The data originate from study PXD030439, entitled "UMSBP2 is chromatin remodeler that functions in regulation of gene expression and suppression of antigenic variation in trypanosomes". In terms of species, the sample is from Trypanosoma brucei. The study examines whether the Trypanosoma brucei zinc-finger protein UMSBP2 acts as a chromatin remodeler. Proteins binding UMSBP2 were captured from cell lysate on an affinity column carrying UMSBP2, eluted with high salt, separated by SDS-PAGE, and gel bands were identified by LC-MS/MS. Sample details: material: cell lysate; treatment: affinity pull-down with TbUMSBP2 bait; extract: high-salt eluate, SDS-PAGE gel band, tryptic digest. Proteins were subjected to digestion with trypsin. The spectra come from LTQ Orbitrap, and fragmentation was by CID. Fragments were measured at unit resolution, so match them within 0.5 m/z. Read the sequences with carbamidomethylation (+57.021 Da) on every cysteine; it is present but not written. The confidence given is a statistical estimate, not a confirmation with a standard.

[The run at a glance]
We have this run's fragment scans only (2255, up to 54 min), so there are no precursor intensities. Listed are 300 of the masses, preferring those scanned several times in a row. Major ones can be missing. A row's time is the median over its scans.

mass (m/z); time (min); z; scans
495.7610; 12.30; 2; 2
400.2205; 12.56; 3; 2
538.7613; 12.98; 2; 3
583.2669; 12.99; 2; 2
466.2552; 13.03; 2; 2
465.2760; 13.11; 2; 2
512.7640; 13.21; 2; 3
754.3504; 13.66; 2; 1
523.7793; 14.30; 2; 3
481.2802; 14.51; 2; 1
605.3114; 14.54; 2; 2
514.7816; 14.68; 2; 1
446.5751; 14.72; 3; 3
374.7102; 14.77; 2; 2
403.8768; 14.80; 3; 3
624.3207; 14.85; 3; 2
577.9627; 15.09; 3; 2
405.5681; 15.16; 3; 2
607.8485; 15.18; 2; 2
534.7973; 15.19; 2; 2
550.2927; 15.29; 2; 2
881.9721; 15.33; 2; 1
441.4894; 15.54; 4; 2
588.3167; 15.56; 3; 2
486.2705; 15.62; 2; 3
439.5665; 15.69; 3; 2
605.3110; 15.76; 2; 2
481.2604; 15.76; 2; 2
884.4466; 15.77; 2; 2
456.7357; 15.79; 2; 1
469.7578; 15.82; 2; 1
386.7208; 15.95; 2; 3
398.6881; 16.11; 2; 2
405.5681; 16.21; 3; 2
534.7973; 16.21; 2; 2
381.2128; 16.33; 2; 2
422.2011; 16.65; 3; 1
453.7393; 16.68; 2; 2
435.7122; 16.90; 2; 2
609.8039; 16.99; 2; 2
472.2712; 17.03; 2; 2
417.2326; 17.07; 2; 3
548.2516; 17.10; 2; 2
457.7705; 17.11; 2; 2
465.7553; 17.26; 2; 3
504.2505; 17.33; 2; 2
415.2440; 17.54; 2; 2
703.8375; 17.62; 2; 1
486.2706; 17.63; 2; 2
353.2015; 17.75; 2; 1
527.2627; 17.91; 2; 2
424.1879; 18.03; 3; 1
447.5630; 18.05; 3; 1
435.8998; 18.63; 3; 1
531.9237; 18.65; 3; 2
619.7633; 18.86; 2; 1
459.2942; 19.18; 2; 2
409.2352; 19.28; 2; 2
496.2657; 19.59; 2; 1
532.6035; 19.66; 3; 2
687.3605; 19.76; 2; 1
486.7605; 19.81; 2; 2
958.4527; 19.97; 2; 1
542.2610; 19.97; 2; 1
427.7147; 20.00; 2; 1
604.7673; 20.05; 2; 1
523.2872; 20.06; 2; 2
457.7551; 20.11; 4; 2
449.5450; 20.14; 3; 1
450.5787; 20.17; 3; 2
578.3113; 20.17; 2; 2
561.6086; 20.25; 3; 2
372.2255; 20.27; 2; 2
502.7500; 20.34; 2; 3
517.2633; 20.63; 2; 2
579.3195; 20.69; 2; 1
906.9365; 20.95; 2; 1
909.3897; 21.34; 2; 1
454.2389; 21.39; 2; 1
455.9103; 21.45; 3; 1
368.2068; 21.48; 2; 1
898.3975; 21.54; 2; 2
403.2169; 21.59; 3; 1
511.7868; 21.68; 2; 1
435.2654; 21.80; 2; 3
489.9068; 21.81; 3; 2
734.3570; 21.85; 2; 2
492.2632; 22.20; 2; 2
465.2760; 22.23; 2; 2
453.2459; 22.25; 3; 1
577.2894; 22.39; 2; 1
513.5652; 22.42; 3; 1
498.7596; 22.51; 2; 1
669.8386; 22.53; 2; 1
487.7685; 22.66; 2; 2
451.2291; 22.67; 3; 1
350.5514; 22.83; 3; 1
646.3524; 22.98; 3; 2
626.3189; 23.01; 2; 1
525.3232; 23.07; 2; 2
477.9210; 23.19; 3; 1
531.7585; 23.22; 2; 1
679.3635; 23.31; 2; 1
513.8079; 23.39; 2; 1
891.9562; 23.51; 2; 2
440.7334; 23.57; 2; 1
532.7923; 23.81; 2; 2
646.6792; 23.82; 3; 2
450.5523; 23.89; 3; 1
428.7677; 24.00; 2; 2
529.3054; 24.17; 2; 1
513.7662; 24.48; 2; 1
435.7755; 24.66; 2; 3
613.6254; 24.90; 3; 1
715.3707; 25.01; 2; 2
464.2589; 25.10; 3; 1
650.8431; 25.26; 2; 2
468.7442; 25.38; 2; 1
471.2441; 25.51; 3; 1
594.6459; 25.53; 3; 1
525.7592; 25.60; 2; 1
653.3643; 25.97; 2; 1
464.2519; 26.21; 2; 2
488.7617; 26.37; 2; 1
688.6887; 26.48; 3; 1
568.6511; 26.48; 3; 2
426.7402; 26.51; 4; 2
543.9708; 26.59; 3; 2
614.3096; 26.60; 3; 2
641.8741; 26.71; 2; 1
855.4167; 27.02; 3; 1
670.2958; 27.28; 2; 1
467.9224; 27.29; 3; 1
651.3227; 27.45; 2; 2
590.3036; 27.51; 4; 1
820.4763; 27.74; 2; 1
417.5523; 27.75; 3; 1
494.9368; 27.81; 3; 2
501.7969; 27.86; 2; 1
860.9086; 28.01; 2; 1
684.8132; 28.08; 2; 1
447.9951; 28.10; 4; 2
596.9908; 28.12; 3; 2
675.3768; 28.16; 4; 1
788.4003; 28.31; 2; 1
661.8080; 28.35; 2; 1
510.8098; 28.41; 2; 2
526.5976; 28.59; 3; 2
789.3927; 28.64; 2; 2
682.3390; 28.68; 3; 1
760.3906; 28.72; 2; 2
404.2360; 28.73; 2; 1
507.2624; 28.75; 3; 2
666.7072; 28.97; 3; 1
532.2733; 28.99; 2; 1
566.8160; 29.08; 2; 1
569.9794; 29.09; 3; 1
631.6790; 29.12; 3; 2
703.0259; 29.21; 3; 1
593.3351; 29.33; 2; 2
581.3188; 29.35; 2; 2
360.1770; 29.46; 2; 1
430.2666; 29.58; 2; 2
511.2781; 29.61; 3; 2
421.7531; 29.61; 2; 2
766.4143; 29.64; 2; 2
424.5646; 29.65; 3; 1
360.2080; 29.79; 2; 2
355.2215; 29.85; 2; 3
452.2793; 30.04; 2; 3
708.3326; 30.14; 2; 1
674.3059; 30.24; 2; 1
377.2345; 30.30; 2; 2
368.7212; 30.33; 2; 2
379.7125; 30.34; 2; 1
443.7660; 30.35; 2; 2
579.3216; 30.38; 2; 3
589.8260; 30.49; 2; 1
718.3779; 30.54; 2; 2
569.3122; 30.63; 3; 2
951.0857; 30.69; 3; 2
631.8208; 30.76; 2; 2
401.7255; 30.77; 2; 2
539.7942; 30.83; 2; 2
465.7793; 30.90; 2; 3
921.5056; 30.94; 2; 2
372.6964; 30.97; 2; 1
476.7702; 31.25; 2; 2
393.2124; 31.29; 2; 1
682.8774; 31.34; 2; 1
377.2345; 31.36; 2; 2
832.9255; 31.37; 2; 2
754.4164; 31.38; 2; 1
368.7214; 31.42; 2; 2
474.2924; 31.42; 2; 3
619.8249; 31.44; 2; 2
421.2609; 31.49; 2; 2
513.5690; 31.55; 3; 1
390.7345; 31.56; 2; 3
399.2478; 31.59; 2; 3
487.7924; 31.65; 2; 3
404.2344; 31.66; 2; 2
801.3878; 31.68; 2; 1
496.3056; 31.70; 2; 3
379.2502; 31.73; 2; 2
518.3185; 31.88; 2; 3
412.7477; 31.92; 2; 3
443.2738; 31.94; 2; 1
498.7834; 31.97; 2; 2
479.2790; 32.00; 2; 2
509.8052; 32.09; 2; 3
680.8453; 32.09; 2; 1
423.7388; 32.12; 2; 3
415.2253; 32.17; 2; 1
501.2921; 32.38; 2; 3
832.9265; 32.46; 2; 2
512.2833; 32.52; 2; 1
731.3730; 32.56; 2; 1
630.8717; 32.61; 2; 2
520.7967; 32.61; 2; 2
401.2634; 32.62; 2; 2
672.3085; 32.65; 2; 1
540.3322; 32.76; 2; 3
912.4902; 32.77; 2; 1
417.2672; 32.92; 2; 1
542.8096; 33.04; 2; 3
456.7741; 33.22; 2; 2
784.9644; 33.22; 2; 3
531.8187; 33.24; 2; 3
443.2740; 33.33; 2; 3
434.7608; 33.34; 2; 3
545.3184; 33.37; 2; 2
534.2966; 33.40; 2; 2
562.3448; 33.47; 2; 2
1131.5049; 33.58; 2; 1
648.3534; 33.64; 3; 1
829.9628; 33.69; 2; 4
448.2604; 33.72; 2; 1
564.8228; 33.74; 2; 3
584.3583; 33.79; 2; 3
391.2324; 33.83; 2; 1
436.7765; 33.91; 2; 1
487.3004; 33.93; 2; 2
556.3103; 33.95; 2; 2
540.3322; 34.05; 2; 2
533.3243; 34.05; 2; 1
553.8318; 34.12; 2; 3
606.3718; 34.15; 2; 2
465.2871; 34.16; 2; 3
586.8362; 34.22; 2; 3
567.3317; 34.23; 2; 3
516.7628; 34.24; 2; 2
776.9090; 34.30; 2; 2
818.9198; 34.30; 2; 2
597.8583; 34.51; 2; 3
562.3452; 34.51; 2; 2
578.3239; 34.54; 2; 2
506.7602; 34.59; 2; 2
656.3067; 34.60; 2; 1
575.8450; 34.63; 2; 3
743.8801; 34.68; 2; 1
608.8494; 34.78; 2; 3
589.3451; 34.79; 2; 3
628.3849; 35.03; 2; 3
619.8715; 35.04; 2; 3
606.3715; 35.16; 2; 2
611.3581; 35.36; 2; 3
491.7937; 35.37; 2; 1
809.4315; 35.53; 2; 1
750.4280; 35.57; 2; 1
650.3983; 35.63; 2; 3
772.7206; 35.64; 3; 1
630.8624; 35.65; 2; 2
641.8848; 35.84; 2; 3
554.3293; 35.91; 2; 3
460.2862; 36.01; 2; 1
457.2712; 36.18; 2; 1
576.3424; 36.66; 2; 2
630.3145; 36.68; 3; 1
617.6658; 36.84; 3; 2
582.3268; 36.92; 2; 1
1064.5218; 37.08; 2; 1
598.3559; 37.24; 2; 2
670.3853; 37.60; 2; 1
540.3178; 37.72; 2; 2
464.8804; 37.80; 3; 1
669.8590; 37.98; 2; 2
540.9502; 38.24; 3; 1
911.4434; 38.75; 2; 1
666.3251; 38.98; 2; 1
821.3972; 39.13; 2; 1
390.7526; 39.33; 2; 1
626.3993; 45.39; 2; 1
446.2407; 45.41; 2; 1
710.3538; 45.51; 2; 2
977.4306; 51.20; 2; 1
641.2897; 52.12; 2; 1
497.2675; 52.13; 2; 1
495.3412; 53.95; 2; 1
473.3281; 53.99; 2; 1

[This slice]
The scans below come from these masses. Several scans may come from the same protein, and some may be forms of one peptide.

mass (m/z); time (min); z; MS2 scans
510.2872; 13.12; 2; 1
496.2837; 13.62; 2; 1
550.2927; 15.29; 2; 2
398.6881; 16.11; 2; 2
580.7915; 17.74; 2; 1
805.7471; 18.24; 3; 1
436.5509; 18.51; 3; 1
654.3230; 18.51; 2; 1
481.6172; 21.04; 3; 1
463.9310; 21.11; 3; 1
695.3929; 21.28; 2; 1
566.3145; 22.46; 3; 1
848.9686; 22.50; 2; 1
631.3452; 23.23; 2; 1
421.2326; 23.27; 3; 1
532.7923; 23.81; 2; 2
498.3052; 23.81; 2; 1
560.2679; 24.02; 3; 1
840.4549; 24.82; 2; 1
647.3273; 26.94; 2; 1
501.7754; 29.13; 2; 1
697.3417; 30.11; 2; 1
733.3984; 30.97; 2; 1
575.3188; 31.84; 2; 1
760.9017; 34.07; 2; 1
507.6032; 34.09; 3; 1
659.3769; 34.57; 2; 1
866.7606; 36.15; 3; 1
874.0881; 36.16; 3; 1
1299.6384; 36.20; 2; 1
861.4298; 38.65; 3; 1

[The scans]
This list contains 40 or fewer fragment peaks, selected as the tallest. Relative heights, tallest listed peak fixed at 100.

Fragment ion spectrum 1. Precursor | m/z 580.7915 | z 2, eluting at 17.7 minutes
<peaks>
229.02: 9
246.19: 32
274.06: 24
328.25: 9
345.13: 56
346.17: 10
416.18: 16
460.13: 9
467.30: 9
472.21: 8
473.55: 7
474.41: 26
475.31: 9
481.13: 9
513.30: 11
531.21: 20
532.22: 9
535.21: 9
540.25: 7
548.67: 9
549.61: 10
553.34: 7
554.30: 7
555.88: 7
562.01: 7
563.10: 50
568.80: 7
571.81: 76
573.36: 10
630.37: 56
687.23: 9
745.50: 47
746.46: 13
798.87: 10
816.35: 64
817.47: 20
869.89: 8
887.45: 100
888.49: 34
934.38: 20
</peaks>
Candidate sequences:
1) CLAADGVQQAK: 99%
From: Transketolase (Tb08.11J15.550, Q57YL8)
Fragment assignments: a2 246.19, b2 274.06, y3-H2O 328.25, b3 345.13, y3 346.17, b4 416.18, b5-H2O 513.30, b5 531.21, b5 13C 532.22, precursor-H2O++ 571.81, y5 573.36, y6 630.37, b7 687.23, y7 745.50, y7 13C 746.46, y8 816.35, y8 13C 817.47, y9 887.45, y9 13C 888.49

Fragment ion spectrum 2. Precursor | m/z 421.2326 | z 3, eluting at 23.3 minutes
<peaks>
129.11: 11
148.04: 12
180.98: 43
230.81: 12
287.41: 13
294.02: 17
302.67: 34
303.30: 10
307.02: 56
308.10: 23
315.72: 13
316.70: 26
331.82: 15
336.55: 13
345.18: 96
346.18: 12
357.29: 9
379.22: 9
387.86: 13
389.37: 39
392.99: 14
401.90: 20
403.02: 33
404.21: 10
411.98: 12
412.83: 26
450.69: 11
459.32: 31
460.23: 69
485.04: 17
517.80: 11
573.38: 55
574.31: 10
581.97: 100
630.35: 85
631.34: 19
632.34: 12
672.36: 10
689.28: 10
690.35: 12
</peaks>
Candidate sequences:
1) VKEQFGLDPTK: 99%
From: Transketolase (Tb08.11J15.550, Q57YL8)
Fragment assignments: y1-H2O 129.11, y4++ 230.81, y5++ 287.41, y6++ 315.72, b5++ 316.70, y3 345.18, b3 357.29, y7++ 389.37, b7++ 401.90, b8++ 459.32, y4 460.23, y9++ 517.80, y5 573.38, y5 13C 574.31, y10++ 581.97, y6 630.35, y6 13C 631.34, b6 689.28

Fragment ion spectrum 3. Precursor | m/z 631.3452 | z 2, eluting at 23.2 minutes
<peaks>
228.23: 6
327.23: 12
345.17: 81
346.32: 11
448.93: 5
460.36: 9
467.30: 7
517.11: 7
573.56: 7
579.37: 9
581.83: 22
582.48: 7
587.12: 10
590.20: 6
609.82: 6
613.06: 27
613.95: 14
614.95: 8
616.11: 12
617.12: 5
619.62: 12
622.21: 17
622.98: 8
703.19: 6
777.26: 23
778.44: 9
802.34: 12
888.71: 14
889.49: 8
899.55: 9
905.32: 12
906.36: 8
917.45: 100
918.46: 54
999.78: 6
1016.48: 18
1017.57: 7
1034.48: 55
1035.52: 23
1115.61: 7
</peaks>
Same neutral mass as scan 2, at another charge and at about the same time. Shared peaks include that scan's y3, y4 and y10++.
Candidate sequences:
1) VKEQFGLDPTK: 99%
From: Transketolase (Tb08.11J15.550, Q57YL8)
Fragment assignments: b2 228.23, y3-H2O 327.23, y3 345.17, y4 460.36, b4-H2O 467.30, y10++ 581.83, precursor-H2O++ 622.21, y7 777.26, y7 13C 778.44, b7 802.34, b8-H2O 899.55, y8 905.32, y8 13C 906.36, b8 917.45, b8 13C 918.46, y9-H2O 1016.48, y9 1034.48, y9 13C 1035.52, b10 1115.61

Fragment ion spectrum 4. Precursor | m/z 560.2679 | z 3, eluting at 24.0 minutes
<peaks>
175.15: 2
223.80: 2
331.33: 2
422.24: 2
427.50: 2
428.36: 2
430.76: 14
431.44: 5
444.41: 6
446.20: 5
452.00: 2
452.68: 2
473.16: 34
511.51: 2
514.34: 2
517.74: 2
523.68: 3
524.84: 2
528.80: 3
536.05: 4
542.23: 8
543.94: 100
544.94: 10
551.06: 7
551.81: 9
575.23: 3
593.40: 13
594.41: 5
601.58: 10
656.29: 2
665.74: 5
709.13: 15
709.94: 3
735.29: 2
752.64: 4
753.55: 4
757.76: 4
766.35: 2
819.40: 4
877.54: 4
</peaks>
Candidate sequences:
1) FDSKDPEWIDRDR: 99%
From: Transketolase (Tb08.11J15.550, Q57YL8)
Fragment assignments: y1 175.15, y3-H2O 428.36, y6++ 430.76, y3 446.20, y11+++ 473.16, y8++ 543.94, b5-H2O 575.23, b5 593.40, b5 13C 594.41, y9++ 601.58, y11++ 709.13, b7 819.40

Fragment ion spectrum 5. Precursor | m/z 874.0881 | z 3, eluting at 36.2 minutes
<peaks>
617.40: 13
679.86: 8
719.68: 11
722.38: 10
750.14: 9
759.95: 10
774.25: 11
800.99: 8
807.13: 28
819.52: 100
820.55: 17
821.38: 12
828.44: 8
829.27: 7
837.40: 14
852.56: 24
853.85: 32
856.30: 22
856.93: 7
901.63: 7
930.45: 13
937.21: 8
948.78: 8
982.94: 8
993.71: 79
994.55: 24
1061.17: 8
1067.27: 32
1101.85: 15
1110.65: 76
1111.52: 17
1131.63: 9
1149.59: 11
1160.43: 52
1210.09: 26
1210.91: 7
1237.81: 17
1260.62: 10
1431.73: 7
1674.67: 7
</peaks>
Candidate sequences: no confident match

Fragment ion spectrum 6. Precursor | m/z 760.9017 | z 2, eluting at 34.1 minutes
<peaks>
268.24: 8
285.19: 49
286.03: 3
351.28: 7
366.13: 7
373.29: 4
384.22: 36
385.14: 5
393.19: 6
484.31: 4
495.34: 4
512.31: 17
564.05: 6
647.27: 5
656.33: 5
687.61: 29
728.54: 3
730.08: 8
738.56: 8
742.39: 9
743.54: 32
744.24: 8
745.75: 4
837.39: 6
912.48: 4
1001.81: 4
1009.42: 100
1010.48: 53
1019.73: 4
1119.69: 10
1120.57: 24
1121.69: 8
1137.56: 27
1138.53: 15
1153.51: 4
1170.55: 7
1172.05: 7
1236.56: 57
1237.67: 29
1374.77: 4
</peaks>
Candidate sequences:
1) FHVQPEVYGIFGK: 99%
From: Transketolase (Tb08.11J15.550, Q57YL8)
Fragment assignments: b2 285.19, y3 351.28, b3-H2O 366.13, b3 384.22, b3 13C 385.14, a4 484.31, b4-NH3 495.34, b4 512.31, y12++ 687.61, b6 738.56, b7 837.39, y8 912.48, y9 1009.42, y9 13C 1010.48, y10-H2O 1119.69, y10-NH3 1120.57, y10-NH3 13C 1121.69, y10 1137.56, y10 13C 1138.53, b10-NH3 1153.51, b10 1170.55, y11 1236.56, y11 13C 1237.67, b12 1374.77

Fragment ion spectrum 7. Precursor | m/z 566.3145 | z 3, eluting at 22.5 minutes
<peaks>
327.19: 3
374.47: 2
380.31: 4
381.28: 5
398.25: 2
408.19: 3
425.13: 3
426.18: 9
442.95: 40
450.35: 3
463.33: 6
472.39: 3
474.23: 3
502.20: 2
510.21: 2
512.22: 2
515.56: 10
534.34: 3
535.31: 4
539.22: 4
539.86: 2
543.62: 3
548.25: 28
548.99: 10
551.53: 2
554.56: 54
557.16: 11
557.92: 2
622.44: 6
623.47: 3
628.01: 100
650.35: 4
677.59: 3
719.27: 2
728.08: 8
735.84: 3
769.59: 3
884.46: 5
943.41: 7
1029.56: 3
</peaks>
Candidate sequences:
1) QNTVPQPTSKLEGVAK: 90%
From: Transketolase (Tb08.11J15.550, Q57YL8)
Fragment assignments: b3-NH3 327.19, b4-NH3 426.18, b4 442.95, y10++ 515.56, y12++ 628.01, b6-H2O 650.35, y13++ 677.59, y14++ 728.08, y10 1029.56

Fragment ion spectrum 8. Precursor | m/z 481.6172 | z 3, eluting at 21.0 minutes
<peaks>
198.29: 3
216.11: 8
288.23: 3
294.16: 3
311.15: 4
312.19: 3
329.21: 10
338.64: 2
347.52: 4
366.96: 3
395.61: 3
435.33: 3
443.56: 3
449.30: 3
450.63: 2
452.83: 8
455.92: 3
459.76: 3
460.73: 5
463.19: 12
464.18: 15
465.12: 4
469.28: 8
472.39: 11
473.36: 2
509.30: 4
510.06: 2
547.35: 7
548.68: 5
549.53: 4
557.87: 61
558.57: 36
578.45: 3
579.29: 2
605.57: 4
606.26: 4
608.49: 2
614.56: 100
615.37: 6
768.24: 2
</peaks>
Candidate sequences:
1) SKLPLNDKSIATR: 99%
From: Transketolase (Tb08.11J15.550, Q57YL8)
Fragment assignments: b2 216.11, b3 or y3-H2O 329.21, y9++ 509.30, y5 547.35, y10++ 557.87, y11++ 614.56

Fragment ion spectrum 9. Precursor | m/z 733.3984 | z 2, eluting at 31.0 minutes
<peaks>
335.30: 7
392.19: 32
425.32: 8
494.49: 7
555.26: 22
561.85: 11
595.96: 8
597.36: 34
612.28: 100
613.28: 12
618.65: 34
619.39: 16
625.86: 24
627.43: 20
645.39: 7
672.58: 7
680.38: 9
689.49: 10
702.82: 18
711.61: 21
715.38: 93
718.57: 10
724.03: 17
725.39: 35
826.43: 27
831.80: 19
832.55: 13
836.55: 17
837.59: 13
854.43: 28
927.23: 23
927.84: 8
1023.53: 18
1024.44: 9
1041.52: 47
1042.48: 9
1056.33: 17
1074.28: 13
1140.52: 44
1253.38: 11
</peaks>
Candidate sequences:
1) LVIVNTTIGYGCR: 99%
From: Transketolase (Tb08.11J15.550, Q57YL8)
Fragment assignments: y2 335.30, y3 392.19, b4 425.32, y4 555.26, y10-H2O++ 561.85, y5 612.28, y5 13C 613.28, y11++ 627.43, y6 725.39, y7 826.43, b8-H2O 836.55, b8 854.43, y9-H2O 1023.53, y9 1041.52, y9 13C 1042.48, y10 1140.52

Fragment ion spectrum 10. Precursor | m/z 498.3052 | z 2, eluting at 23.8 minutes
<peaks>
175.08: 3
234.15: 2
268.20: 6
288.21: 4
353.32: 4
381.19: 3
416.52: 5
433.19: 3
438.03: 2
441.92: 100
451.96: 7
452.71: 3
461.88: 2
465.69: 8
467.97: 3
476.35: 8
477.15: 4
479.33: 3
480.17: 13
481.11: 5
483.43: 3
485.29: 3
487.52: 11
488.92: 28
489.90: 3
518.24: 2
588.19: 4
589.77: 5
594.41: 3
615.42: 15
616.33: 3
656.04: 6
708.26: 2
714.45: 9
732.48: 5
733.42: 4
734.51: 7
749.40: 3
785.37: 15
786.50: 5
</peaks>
Candidate sequences:
1) IPAVQAQLR: 99%
From: Heat shock cognate HSP70 protein (P20030)
Fragment assignments: y1 175.08, y2 288.21, a4 353.32, b4 381.19, y8++ 441.92, y4 487.52, y5 615.42, y5 13C 616.33, y6 714.45, y7 785.37, y7 13C 786.50

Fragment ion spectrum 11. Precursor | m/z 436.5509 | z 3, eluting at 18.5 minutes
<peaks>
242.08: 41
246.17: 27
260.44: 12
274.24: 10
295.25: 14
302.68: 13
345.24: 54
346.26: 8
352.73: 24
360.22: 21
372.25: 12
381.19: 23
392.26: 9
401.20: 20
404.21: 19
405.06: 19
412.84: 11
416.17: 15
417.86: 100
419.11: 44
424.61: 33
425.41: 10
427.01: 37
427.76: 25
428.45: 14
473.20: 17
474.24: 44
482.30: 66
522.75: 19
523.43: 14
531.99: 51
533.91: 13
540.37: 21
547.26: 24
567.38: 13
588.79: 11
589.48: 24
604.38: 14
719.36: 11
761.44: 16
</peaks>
Candidate sequences:
1) AHGAPLGDDEVAR: 99%
From: Transketolase (Tb08.11J15.550, Q57YL8)
Fragment assignments: y2 246.17, b6++ 274.24, y5++ 295.25, b7++ 302.68, y3 345.24, y6++ 352.73, b8++ 360.22, y7++ 381.19, b5-H2O 416.17, b9++ 417.86, b10-H2O++ 473.20, y4 474.24, b10++ 482.30, b11-H2O++ 522.75, b11++ 531.99, b6 547.26, b12++ 567.38, b7 604.38, b8 719.36, y7 761.44

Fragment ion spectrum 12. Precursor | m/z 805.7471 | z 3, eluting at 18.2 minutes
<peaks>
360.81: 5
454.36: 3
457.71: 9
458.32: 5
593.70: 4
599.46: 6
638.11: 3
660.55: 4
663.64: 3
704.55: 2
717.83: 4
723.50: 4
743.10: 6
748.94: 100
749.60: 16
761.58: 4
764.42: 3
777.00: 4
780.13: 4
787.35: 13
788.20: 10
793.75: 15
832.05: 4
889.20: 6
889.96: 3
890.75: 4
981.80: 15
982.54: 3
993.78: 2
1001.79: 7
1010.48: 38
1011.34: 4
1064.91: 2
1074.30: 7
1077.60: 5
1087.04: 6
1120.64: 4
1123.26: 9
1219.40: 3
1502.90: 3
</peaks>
Candidate sequences: no reliable match

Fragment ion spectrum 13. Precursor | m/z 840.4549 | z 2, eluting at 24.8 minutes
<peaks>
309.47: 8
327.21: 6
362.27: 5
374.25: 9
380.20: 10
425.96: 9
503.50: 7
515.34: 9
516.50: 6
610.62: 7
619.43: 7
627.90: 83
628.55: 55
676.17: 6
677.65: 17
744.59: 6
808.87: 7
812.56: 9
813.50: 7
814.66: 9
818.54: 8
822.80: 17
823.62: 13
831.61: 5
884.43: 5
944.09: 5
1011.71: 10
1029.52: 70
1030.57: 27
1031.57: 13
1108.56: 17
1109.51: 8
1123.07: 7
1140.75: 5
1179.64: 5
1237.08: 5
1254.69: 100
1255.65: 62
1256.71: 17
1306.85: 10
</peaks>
Against scan 7, this peptide measures about 17.03 Da lighter. Recurring here: scan 7's y10, y10++, y12++ and y13++. Shifted by that mass: scan 7's b4 to 425.96.
Candidate sequences:
1) [Gln->pyro-Glu]-QNTVPQPTSKLEGVAK: 90%
From: Transketolase (Tb08.11J15.550, Q57YL8)
Fragment assignments: b3 327.21, y4 374.25, b4 425.96, y5 503.50, y10++ 515.34, y12++ 627.90, y13++ 677.65, y7 744.59, y10-H2O 1011.71, y10 1029.52, y10 13C 1030.57, y11-NH3 1140.75, y12 1254.69, y12 13C 1255.65, b12 1306.85

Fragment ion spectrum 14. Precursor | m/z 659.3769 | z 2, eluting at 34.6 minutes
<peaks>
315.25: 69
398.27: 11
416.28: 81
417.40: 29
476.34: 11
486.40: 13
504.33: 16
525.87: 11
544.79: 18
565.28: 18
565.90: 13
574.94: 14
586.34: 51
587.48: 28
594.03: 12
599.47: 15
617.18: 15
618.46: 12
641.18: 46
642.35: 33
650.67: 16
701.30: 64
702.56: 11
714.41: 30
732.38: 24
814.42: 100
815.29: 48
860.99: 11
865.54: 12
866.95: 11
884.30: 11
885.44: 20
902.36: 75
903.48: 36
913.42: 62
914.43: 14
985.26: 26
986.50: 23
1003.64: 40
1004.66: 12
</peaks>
Candidate sequences:
1) LGSFVLDGITPAK: 99%
From: Heat shock cognate HSP70 protein (P20030)
Fragment assignments: y3 315.25, y4-H2O 398.27, y4 416.28, y4 13C 417.40, a5 476.34, b5-H2O 486.40, b5 504.33, y6 586.34, b6-H2O 599.47, b6 617.18, precursor-H2O++ 650.67, y7 701.30, b7-H2O 714.41, b7 732.38, y8 814.42, y8 13C 815.29, b9 902.36, b9 13C 903.48, y9 913.42, y9 13C 914.43, b10 1003.64, b10 13C 1004.66

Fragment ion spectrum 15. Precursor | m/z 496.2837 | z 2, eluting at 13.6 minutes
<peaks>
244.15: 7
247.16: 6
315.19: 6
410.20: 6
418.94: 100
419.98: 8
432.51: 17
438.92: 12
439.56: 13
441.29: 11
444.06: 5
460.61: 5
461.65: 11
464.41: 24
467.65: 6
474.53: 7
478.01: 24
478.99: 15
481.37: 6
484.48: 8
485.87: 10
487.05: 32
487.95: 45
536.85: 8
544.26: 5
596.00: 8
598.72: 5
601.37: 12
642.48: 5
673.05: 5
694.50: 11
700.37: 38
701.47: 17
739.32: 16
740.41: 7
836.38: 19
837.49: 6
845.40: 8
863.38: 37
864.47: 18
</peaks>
Candidate sequences:
1) KYVGGTAPAK: 98%
From: Transketolase (Tb08.11J15.550, Q57YL8)
Fragment assignments: y3 315.19, y9++ 432.51, y6 544.26, y7 601.37, y8 700.37, y8 13C 701.47, y9 863.38, y9 13C 864.47

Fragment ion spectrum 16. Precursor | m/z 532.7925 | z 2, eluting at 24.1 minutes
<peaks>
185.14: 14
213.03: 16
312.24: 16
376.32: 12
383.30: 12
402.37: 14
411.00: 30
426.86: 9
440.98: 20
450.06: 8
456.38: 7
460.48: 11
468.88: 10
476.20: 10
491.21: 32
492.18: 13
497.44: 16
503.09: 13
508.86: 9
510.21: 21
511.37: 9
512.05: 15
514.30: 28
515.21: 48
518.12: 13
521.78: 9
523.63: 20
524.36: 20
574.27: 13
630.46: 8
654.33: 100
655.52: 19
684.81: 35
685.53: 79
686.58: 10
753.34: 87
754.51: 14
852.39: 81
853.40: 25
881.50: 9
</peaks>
Candidate sequences:
1) LVVVYDSNR: 99%
From: Transketolase (Tb08.11J15.550, Q57YL8)
Fragment assignments: a2 185.14, b2 213.03, b3 312.24, y3 376.32, a4 383.30, y7++ 426.86, y8++ 476.20, y4 491.21, y4 13C 492.18, precursor-H2O++ 523.63, b5 574.27, y5 654.33, y5 13C 655.52, y6 753.34, y6 13C 754.51, y7 852.39, y7 13C 853.40

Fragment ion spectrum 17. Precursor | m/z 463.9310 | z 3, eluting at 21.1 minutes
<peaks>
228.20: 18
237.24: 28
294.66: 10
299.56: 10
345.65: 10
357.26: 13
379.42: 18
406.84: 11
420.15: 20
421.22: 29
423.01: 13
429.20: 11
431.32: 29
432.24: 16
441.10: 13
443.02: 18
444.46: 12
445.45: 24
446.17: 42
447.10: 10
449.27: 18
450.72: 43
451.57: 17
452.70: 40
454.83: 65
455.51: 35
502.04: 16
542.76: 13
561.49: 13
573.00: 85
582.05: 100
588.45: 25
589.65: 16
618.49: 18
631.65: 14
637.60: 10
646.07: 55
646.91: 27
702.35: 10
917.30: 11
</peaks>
Relative to scan 2, the neutral mass is about 128.10 Da heavier. The peaks in common include that scan's b3. Shifted by that mass, divided by the ion's charge: that scan's y4 to 588.45 (y5 here), y4++ to 294.66 (y5++ here), y9++ to 582.05 (y10++ here), y10++ to 646.07 (y11++ here).
Candidate sequences:
1) VKEQFGLDPTKK: 99%
From: Transketolase (Tb08.11J15.550, Q57YL8)
Fragment assignments: b2 228.20, y4++ 237.24, y5++ 294.66, b6++ or y9+++ 345.65, b3 357.26, y10-H2O++ 573.00, y10++ 582.05, y5 588.45, y11++ 646.07, b8 917.30

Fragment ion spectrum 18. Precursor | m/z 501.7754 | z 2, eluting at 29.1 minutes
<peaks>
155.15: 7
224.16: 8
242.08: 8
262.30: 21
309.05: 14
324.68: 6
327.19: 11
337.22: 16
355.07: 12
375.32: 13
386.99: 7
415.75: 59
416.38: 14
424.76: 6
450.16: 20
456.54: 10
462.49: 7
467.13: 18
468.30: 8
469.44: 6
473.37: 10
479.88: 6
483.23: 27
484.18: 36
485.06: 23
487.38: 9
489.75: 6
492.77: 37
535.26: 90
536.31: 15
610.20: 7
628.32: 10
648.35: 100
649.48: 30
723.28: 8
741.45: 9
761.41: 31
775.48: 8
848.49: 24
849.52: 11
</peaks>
Candidate sequences:
1) GPSILCLSR: 99%
From: Transketolase (Tb08.11J15.550, Q57YL8)
Fragment assignments: b2 155.15, b3-H2O 224.16, b3 242.08, y2 262.30, y5++ 324.68, a4 327.19, b4-H2O 337.22, b4 355.07, y3 375.32, y7-H2O++ 415.75, y7++ 424.76, b5 468.30, y8++ 473.37, precursor-H2O++ 492.77, y4 535.26, y4 13C 536.31, b6-H2O 610.20, b6 628.32, y5 648.35, y5 13C 649.48, b7-H2O 723.28, b7 741.45, y6 761.41, y7 848.49, y7 13C 849.52

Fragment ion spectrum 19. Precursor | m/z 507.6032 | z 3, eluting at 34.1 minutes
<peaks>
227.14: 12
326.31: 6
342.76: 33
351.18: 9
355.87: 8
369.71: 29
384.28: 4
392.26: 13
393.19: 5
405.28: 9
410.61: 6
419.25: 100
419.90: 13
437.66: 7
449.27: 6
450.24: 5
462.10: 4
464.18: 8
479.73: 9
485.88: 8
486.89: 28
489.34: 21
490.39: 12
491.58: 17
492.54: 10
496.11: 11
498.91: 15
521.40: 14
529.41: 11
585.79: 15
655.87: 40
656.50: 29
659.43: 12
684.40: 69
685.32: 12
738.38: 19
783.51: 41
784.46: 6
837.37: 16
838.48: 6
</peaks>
Same neutral mass as scan 6, at another charge and at about the same time. Shared peaks include that scan's b3, b6, b7 and y3.
Candidate sequences:
1) FHVQPEVYGIFGK: 99%
From: Transketolase (Tb08.11J15.550, Q57YL8)
Fragment assignments: y6++ 342.76, y3 351.18, b6++ 369.71, b3 384.28, y7++ 392.26, b7++ 419.25, y4 464.18, y5 521.40, b9++ 529.41, b10++ 585.79, b11++ 659.43, y6 684.40, y6 13C 685.32, b6 738.38, y7 783.51, y7 13C 784.46, b7 837.37, b7 13C 838.48

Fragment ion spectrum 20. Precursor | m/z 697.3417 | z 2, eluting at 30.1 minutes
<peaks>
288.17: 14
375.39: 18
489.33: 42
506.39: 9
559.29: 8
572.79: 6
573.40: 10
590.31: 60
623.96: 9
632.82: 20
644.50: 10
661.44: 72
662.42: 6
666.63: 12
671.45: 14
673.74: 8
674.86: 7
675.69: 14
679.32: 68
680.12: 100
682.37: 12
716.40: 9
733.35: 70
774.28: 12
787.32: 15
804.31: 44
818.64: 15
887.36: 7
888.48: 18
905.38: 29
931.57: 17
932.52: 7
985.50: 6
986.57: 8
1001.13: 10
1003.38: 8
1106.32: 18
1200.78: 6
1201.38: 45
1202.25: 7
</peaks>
Candidate sequences:
1) [Acetyl]-SFNDNLATNSIR: 99%
From: Transketolase (Tb08.11J15.550, Q57YL8)
Fragment assignments: y2 288.17, y3 375.39, y4 489.33, b4 506.39, y10++ 559.29, y5-NH3 573.40, y5 590.31, y11-H2O++ 623.96, y11++ 632.82, y6 661.44, y6 13C 662.42, b6-NH3 716.40, b6 733.35, y7 774.28, b7-NH3 787.32, b7 804.31, b8-H2O 887.36, y8 888.48, b8 905.38, y9-H2O 985.50, y9-NH3 986.57, y9 1003.38, b10 1106.32

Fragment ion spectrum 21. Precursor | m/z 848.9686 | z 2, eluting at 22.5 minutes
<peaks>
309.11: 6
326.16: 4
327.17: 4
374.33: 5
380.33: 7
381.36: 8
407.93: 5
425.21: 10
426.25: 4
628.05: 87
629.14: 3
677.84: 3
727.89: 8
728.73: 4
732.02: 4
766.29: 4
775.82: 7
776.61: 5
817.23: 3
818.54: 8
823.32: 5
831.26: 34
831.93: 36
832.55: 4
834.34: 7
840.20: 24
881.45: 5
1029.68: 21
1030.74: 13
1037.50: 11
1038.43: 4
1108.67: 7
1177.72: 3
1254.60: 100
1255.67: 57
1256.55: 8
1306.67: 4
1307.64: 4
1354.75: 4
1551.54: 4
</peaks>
Same neutral mass as scan 7, in a different charge state and at about the same time. Shared peaks include scan 7's y10, y12++ and y14++.
Candidate sequences:
1) QNTVPQPTSKLEGVAK: 90%
From: Transketolase (Tb08.11J15.550, Q57YL8)
Fragment assignments: b3-H2O 326.16, y4 374.33, b4-H2O 425.21, y12++ 628.05, y14++ 727.89, y8 831.93, precursor-H2O++ 840.20, y10 1029.68, y10 13C 1030.74, b11-NH3 1177.72, y12 1254.60, y12 13C 1255.67, b12-NH3 1306.67

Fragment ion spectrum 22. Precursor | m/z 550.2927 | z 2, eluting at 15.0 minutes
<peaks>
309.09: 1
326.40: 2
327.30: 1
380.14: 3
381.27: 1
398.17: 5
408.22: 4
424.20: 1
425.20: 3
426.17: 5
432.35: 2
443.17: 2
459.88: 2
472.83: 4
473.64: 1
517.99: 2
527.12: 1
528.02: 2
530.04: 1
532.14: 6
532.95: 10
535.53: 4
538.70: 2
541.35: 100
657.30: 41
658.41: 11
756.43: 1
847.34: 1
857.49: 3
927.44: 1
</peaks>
Candidate sequences:
1) QNTVPQPTSK: 90%
From: Transketolase (Tb08.11J15.550, Q57YL8)
Fragment assignments: b4-H2O 425.20, b4-NH3 426.17, precursor-H2O++ 541.35, y6 657.30, y6 13C 658.41, y8 857.49

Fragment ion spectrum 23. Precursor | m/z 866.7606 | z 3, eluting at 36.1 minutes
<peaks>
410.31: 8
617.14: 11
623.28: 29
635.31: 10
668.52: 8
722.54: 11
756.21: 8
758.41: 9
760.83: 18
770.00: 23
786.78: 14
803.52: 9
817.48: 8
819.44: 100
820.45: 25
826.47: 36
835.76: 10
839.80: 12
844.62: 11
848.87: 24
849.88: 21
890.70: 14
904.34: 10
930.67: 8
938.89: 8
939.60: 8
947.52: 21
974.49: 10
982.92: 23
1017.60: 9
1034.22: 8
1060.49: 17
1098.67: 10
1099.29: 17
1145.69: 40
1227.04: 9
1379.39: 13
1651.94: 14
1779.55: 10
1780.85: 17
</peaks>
Candidate sequences:
1) TTVVSM[Oxidation]PCQELFELQPVGYQQK: 90%
From: Transketolase (Tb08.11J15.550, Q57YL8)
Fragment assignments: y7++ 410.31, y5 623.28, b6 635.31, y6 722.54, b13-H2O++ 760.83, b13++ 770.00, b14-H2O++ 817.48, y7 819.44, y7 13C 820.45, b14++ 826.47, b15++ 890.70, b16++ 938.89, y8 947.52, y16++ 982.92, y9 1060.49, b19++ 1098.67, b21++ 1227.04, b14 1651.94

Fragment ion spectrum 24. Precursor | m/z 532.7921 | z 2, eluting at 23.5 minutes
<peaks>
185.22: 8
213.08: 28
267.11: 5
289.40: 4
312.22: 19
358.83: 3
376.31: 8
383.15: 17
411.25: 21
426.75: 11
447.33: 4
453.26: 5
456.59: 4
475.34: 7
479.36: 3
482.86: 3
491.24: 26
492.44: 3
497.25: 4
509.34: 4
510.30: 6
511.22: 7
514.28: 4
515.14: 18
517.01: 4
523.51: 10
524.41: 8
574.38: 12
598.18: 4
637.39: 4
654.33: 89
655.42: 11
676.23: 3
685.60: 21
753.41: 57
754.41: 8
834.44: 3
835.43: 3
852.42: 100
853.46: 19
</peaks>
The same precursor as scan 16. Recurring here: scan 16's b3, b5, y3, y4, y5, y6, y7 and y7++.
Candidate sequences:
1) LVVVYDSNR: 99%
From: Transketolase (Tb08.11J15.550, Q57YL8)
Fragment assignments: a2 185.22, b2 213.08, b3 312.22, y3 376.31, b4 411.25, y7++ 426.75, y4 491.24, y4 13C 492.44, b5 574.38, y5 654.33, y5 13C 655.42, y6 753.41, y6 13C 754.41, y7-H2O 834.44, y7 852.42, y7 13C 853.46

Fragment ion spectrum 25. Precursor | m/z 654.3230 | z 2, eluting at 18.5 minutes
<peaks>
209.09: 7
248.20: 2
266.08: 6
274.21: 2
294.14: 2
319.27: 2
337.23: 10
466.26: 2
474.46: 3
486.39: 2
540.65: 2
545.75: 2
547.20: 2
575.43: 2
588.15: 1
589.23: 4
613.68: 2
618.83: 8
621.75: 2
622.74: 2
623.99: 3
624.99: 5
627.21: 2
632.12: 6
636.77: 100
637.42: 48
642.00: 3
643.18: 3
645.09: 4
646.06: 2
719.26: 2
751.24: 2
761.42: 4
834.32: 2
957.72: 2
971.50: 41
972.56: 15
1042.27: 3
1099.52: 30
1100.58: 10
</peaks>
Candidate sequences:
1) AHGAPLGDDEVAR: 99%
From: Transketolase (Tb08.11J15.550, Q57YL8)
Fragment assignments: b2 209.09, b3-H2O 248.20, b3 266.08, b4 337.23, y5 589.23, y12++ 618.83, y7 761.42, b9 834.32, y9 971.50, y9 13C 972.56, y11 1099.52, y11 13C 1100.58

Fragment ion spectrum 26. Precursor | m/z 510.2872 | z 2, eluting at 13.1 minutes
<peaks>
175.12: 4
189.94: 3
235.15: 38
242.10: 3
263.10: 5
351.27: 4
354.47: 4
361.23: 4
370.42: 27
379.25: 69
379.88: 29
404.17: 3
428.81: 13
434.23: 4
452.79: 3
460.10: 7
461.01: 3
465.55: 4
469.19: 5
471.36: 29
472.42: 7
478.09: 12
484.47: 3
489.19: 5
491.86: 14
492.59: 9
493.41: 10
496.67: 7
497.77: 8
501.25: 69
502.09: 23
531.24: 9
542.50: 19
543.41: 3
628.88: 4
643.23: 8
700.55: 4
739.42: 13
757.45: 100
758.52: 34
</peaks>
Candidate sequences:
1) YVGGTAPAKR: 99%
From: Transketolase (Tb08.11J15.550, Q57YL8)
Fragment assignments: y1 175.12, a2 235.15, b2 263.10, y8-H2O++ 370.42, y8++ 379.25, y9++ 428.81, b5-H2O 460.10, y4 471.36, y4 13C 472.42, b5 478.09, precursor-H2O++ 501.25, b6-H2O 531.24, y5 542.50, y5 13C 543.41, y6 643.23, y7 700.55, y8-H2O 739.42, y8 757.45, y8 13C 758.52

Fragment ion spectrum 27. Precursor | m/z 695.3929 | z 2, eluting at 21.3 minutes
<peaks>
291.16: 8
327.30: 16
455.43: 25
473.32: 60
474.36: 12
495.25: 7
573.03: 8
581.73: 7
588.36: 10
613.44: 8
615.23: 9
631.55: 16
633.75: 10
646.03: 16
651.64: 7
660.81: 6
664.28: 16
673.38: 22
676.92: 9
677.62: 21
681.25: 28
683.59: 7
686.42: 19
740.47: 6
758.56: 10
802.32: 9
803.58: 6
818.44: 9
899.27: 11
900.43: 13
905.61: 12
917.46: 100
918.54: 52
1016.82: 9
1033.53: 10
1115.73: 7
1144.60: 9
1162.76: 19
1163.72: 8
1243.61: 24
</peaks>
The same neutral mass as scan 17, at another charge and at about the same time. The peaks in common include that scan's b8, y5, y10++ and y11++.
Candidate sequences:
1) VKEQFGLDPTKK: 99%
From: Transketolase (Tb08.11J15.550, Q57YL8)
Fragment assignments: y4-H2O 455.43, y4 473.32, y4 13C 474.36, y10-H2O++ 573.03, y10++ 581.73, y5 588.36, b11-H2O++ 613.44, b5-NH3 615.23, y11++ 646.03, y6-H2O 683.59, precursor-H2O++ 686.42, y7-H2O 740.47, y7 758.56, b7 802.32, b8-NH3 900.43, y8 905.61, b8 917.46, b8 13C 918.54, y9 1033.53, b10 1115.73, y10-H2O 1144.60, y10 1162.76, y10 13C 1163.72, b11 1243.61

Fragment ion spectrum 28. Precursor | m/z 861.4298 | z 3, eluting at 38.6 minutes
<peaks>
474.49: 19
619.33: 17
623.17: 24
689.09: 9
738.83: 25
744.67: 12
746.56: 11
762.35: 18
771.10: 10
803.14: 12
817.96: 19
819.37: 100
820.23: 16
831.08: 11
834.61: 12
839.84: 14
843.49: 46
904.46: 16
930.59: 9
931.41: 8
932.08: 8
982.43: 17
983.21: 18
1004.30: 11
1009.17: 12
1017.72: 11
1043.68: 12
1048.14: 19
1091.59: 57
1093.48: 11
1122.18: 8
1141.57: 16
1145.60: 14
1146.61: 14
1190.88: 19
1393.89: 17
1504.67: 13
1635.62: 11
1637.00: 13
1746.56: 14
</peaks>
Against scan 23, this peptide measures about 15.99 Da lighter. Shared peaks include that scan's y5, y7 and y16++. Moved by the same mass: that scan's b6 to 619.33, b14 to 1635.62.
Candidate sequences:
1) TTVVSMPCQELFELQPVGYQQK: 90%
From: Transketolase (Tb08.11J15.550, Q57YL8)
Fragment assignments: y8++ 474.49, b6 619.33, y5 623.17, y7 819.37, y7 13C 820.23, y16++ 982.43, b9 1004.30, b18++ 1009.17, y17++ 1048.14, y18++ 1091.59, b20-H2O++ 1145.60, y20++ 1190.88, b13-H2O 1504.67, b14 1635.62

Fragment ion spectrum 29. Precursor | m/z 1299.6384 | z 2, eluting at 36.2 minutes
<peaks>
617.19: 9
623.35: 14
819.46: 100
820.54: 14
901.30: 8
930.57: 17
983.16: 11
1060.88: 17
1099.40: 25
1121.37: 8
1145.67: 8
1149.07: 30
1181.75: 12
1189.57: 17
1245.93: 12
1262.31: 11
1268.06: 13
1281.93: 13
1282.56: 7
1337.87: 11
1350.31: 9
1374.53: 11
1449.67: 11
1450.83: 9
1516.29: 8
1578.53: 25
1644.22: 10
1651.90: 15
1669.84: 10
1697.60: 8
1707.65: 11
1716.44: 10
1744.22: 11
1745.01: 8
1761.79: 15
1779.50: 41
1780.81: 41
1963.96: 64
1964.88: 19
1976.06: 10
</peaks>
Same neutral mass as scan 23, in a different charge state and at about the same time. Shared peaks include scan 23's b14, y5 and y7.
Candidate sequences:
1) TTVVSM[Oxidation]PCQELFELQPVGYQQK: 90%
From: Transketolase (Tb08.11J15.550, Q57YL8)
Fragment assignments: b6-H2O 617.19, y5 623.35, y7 819.46, y7 13C 820.54, y8-NH3 930.57, y18++ 1099.40, a10 1121.37, y19++ 1149.07, y10 1189.57, b11 1262.31, y12 1449.67, y12 13C 1450.83, y13 1578.53, b14 1651.90, b15-H2O 1761.79, b15 1779.50, y16 1963.96, y16 13C 1964.88, b17 1976.06

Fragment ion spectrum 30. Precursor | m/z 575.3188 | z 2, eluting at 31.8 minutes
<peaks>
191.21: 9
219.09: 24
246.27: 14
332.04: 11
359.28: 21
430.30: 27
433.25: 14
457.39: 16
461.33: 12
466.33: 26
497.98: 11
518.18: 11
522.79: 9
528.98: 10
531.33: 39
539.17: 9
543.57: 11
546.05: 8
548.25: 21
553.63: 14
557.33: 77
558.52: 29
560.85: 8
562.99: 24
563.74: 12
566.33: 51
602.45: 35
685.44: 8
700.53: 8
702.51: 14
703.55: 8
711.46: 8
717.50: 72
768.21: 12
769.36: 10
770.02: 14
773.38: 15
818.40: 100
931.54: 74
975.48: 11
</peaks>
Candidate sequences:
1) FALTDATALAR: 99%
From: Heat shock cognate HSP70 protein (P20030)
Fragment assignments: a2 191.21, b2 219.09, y2 246.27, y3 359.28, y4 430.30, b4 433.25, y9++ 466.33, y5 531.33, b5 548.25, precursor-H2O++ 566.33, y6 602.45, y7 717.50, b8-H2O 773.38, y8 818.40, y9 931.54, b10 975.48

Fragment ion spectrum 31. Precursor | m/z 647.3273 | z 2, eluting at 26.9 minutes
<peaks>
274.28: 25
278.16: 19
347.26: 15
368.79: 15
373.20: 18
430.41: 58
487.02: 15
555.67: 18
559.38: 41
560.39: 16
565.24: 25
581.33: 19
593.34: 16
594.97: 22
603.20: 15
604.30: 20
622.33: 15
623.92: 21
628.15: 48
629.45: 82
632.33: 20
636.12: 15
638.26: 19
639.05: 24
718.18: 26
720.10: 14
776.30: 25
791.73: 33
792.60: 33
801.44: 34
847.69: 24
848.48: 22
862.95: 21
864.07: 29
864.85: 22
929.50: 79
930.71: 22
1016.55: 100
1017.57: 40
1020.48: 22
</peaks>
Candidate sequences:
1) NYSGAELEGVVR: 99%
From: Vesicle-fusing ATPase (TB927.1.1560, Q4GZ63)
Fragment assignments: y2 274.28, b2 278.16, y3 373.20, y4 430.41, y5 559.38, y5 13C 560.39, b6-H2O 604.30, b6 622.33, precursor-H2O++ 638.26, y7 801.44, y9 929.50, y10 1016.55, y10 13C 1017.57, b10 1020.48

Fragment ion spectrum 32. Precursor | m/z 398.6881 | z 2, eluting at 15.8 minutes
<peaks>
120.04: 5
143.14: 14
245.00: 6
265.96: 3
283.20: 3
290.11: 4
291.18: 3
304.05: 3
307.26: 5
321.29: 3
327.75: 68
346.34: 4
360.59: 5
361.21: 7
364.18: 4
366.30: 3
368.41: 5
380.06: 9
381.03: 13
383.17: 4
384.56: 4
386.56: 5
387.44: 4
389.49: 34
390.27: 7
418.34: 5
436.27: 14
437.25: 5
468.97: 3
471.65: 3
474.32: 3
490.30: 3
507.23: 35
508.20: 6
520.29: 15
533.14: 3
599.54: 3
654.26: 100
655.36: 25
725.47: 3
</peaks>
Candidate sequences:
1) AAFAECK: 90%
From: Transketolase (Tb08.11J15.550, Q57YL8)
Fragment assignments: Imm-F 120.04, b2 143.14, y2 307.26, y5++ 327.75, b4 361.21, precursor-H2O++ 389.49, y3 436.27, y3 13C 437.25, y4 507.23, y4 13C 508.20, y5 654.26, y5 13C 655.36, y6 725.47

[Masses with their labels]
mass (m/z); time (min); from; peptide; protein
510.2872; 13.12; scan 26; YVGGTAPAKR; Tb08.11J15.550
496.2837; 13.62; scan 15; KYVGGTAPAK; Tb08.11J15.550
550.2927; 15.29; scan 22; QNTVPQPTSK; Tb08.11J15.550
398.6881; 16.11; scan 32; AAFAECK; Tb08.11J15.550
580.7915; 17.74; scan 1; CLAADGVQQAK; Tb08.11J15.550
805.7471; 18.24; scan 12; no label; -
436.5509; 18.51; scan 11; AHGAPLGDDEVAR; Tb08.11J15.550
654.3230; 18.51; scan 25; AHGAPLGDDEVAR; Tb08.11J15.550
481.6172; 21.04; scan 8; SKLPLNDKSIATR; Tb08.11J15.550
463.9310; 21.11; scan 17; VKEQFGLDPTKK; Tb08.11J15.550
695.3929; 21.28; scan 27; VKEQFGLDPTKK; Tb08.11J15.550
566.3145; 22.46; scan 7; QNTVPQPTSKLEGVAK; Tb08.11J15.550
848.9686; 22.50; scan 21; QNTVPQPTSKLEGVAK; Tb08.11J15.550
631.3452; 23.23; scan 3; VKEQFGLDPTK; Tb08.11J15.550
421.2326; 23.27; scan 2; VKEQFGLDPTK; Tb08.11J15.550
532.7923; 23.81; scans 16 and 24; LVVVYDSNR; Tb08.11J15.550
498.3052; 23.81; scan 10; IPAVQAQLR; Heat shock cognate HSP70 protein (P20030)
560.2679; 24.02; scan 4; FDSKDPEWIDRDR; Tb08.11J15.550
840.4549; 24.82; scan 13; [Gln->pyro-Glu]-QNTVPQPTSKLEGVAK; Tb08.11J15.550
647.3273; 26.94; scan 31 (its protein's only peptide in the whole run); NYSGAELEGVVR; Vesicle-fusing ATPase (Q4GZ63) (rests on one peptide)
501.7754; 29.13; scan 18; GPSILCLSR; Tb08.11J15.550
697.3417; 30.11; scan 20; [Acetyl]-SFNDNLATNSIR; Tb08.11J15.550
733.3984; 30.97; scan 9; LVIVNTTIGYGCR; Tb08.11J15.550
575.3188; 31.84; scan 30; FALTDATALAR; Heat shock cognate HSP70 protein (P20030)
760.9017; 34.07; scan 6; FHVQPEVYGIFGK; Tb08.11J15.550
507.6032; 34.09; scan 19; FHVQPEVYGIFGK; Tb08.11J15.550
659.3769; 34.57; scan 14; LGSFVLDGITPAK; Heat shock cognate HSP70 protein (P20030)
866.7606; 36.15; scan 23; TTVVSM[Oxidation]PCQELFELQPVGYQQK; Tb08.11J15.550
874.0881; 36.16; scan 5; no label; -
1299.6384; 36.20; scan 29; TTVVSM[Oxidation]PCQELFELQPVGYQQK; Tb08.11J15.550
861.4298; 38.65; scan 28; TTVVSMPCQELFELQPVGYQQK; Tb08.11J15.550

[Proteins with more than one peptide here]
- Scans 1, 2, 3, 4, 6, 7, 8, 9, 11, 13, 15, 16, 17, 18, 19, 20, 21, 22, 23, 24, 25, 26, 27, 28, 29 and 32: 17 peptides of Transketolase (Tb08.11J15.550, Q57YL8). These scans cover residues 2-24, 48-60, 179-187, 228-234, 242-254, 261-298, 342-354, 511-535, 573-594 and 656-666 of its 669 residues.
- Scans 10, 14 and 30: 3 peptides of Heat shock cognate HSP70 protein (P20030). These scans cover residues 347-355, 462-474 and 530-540 of its 676 residues.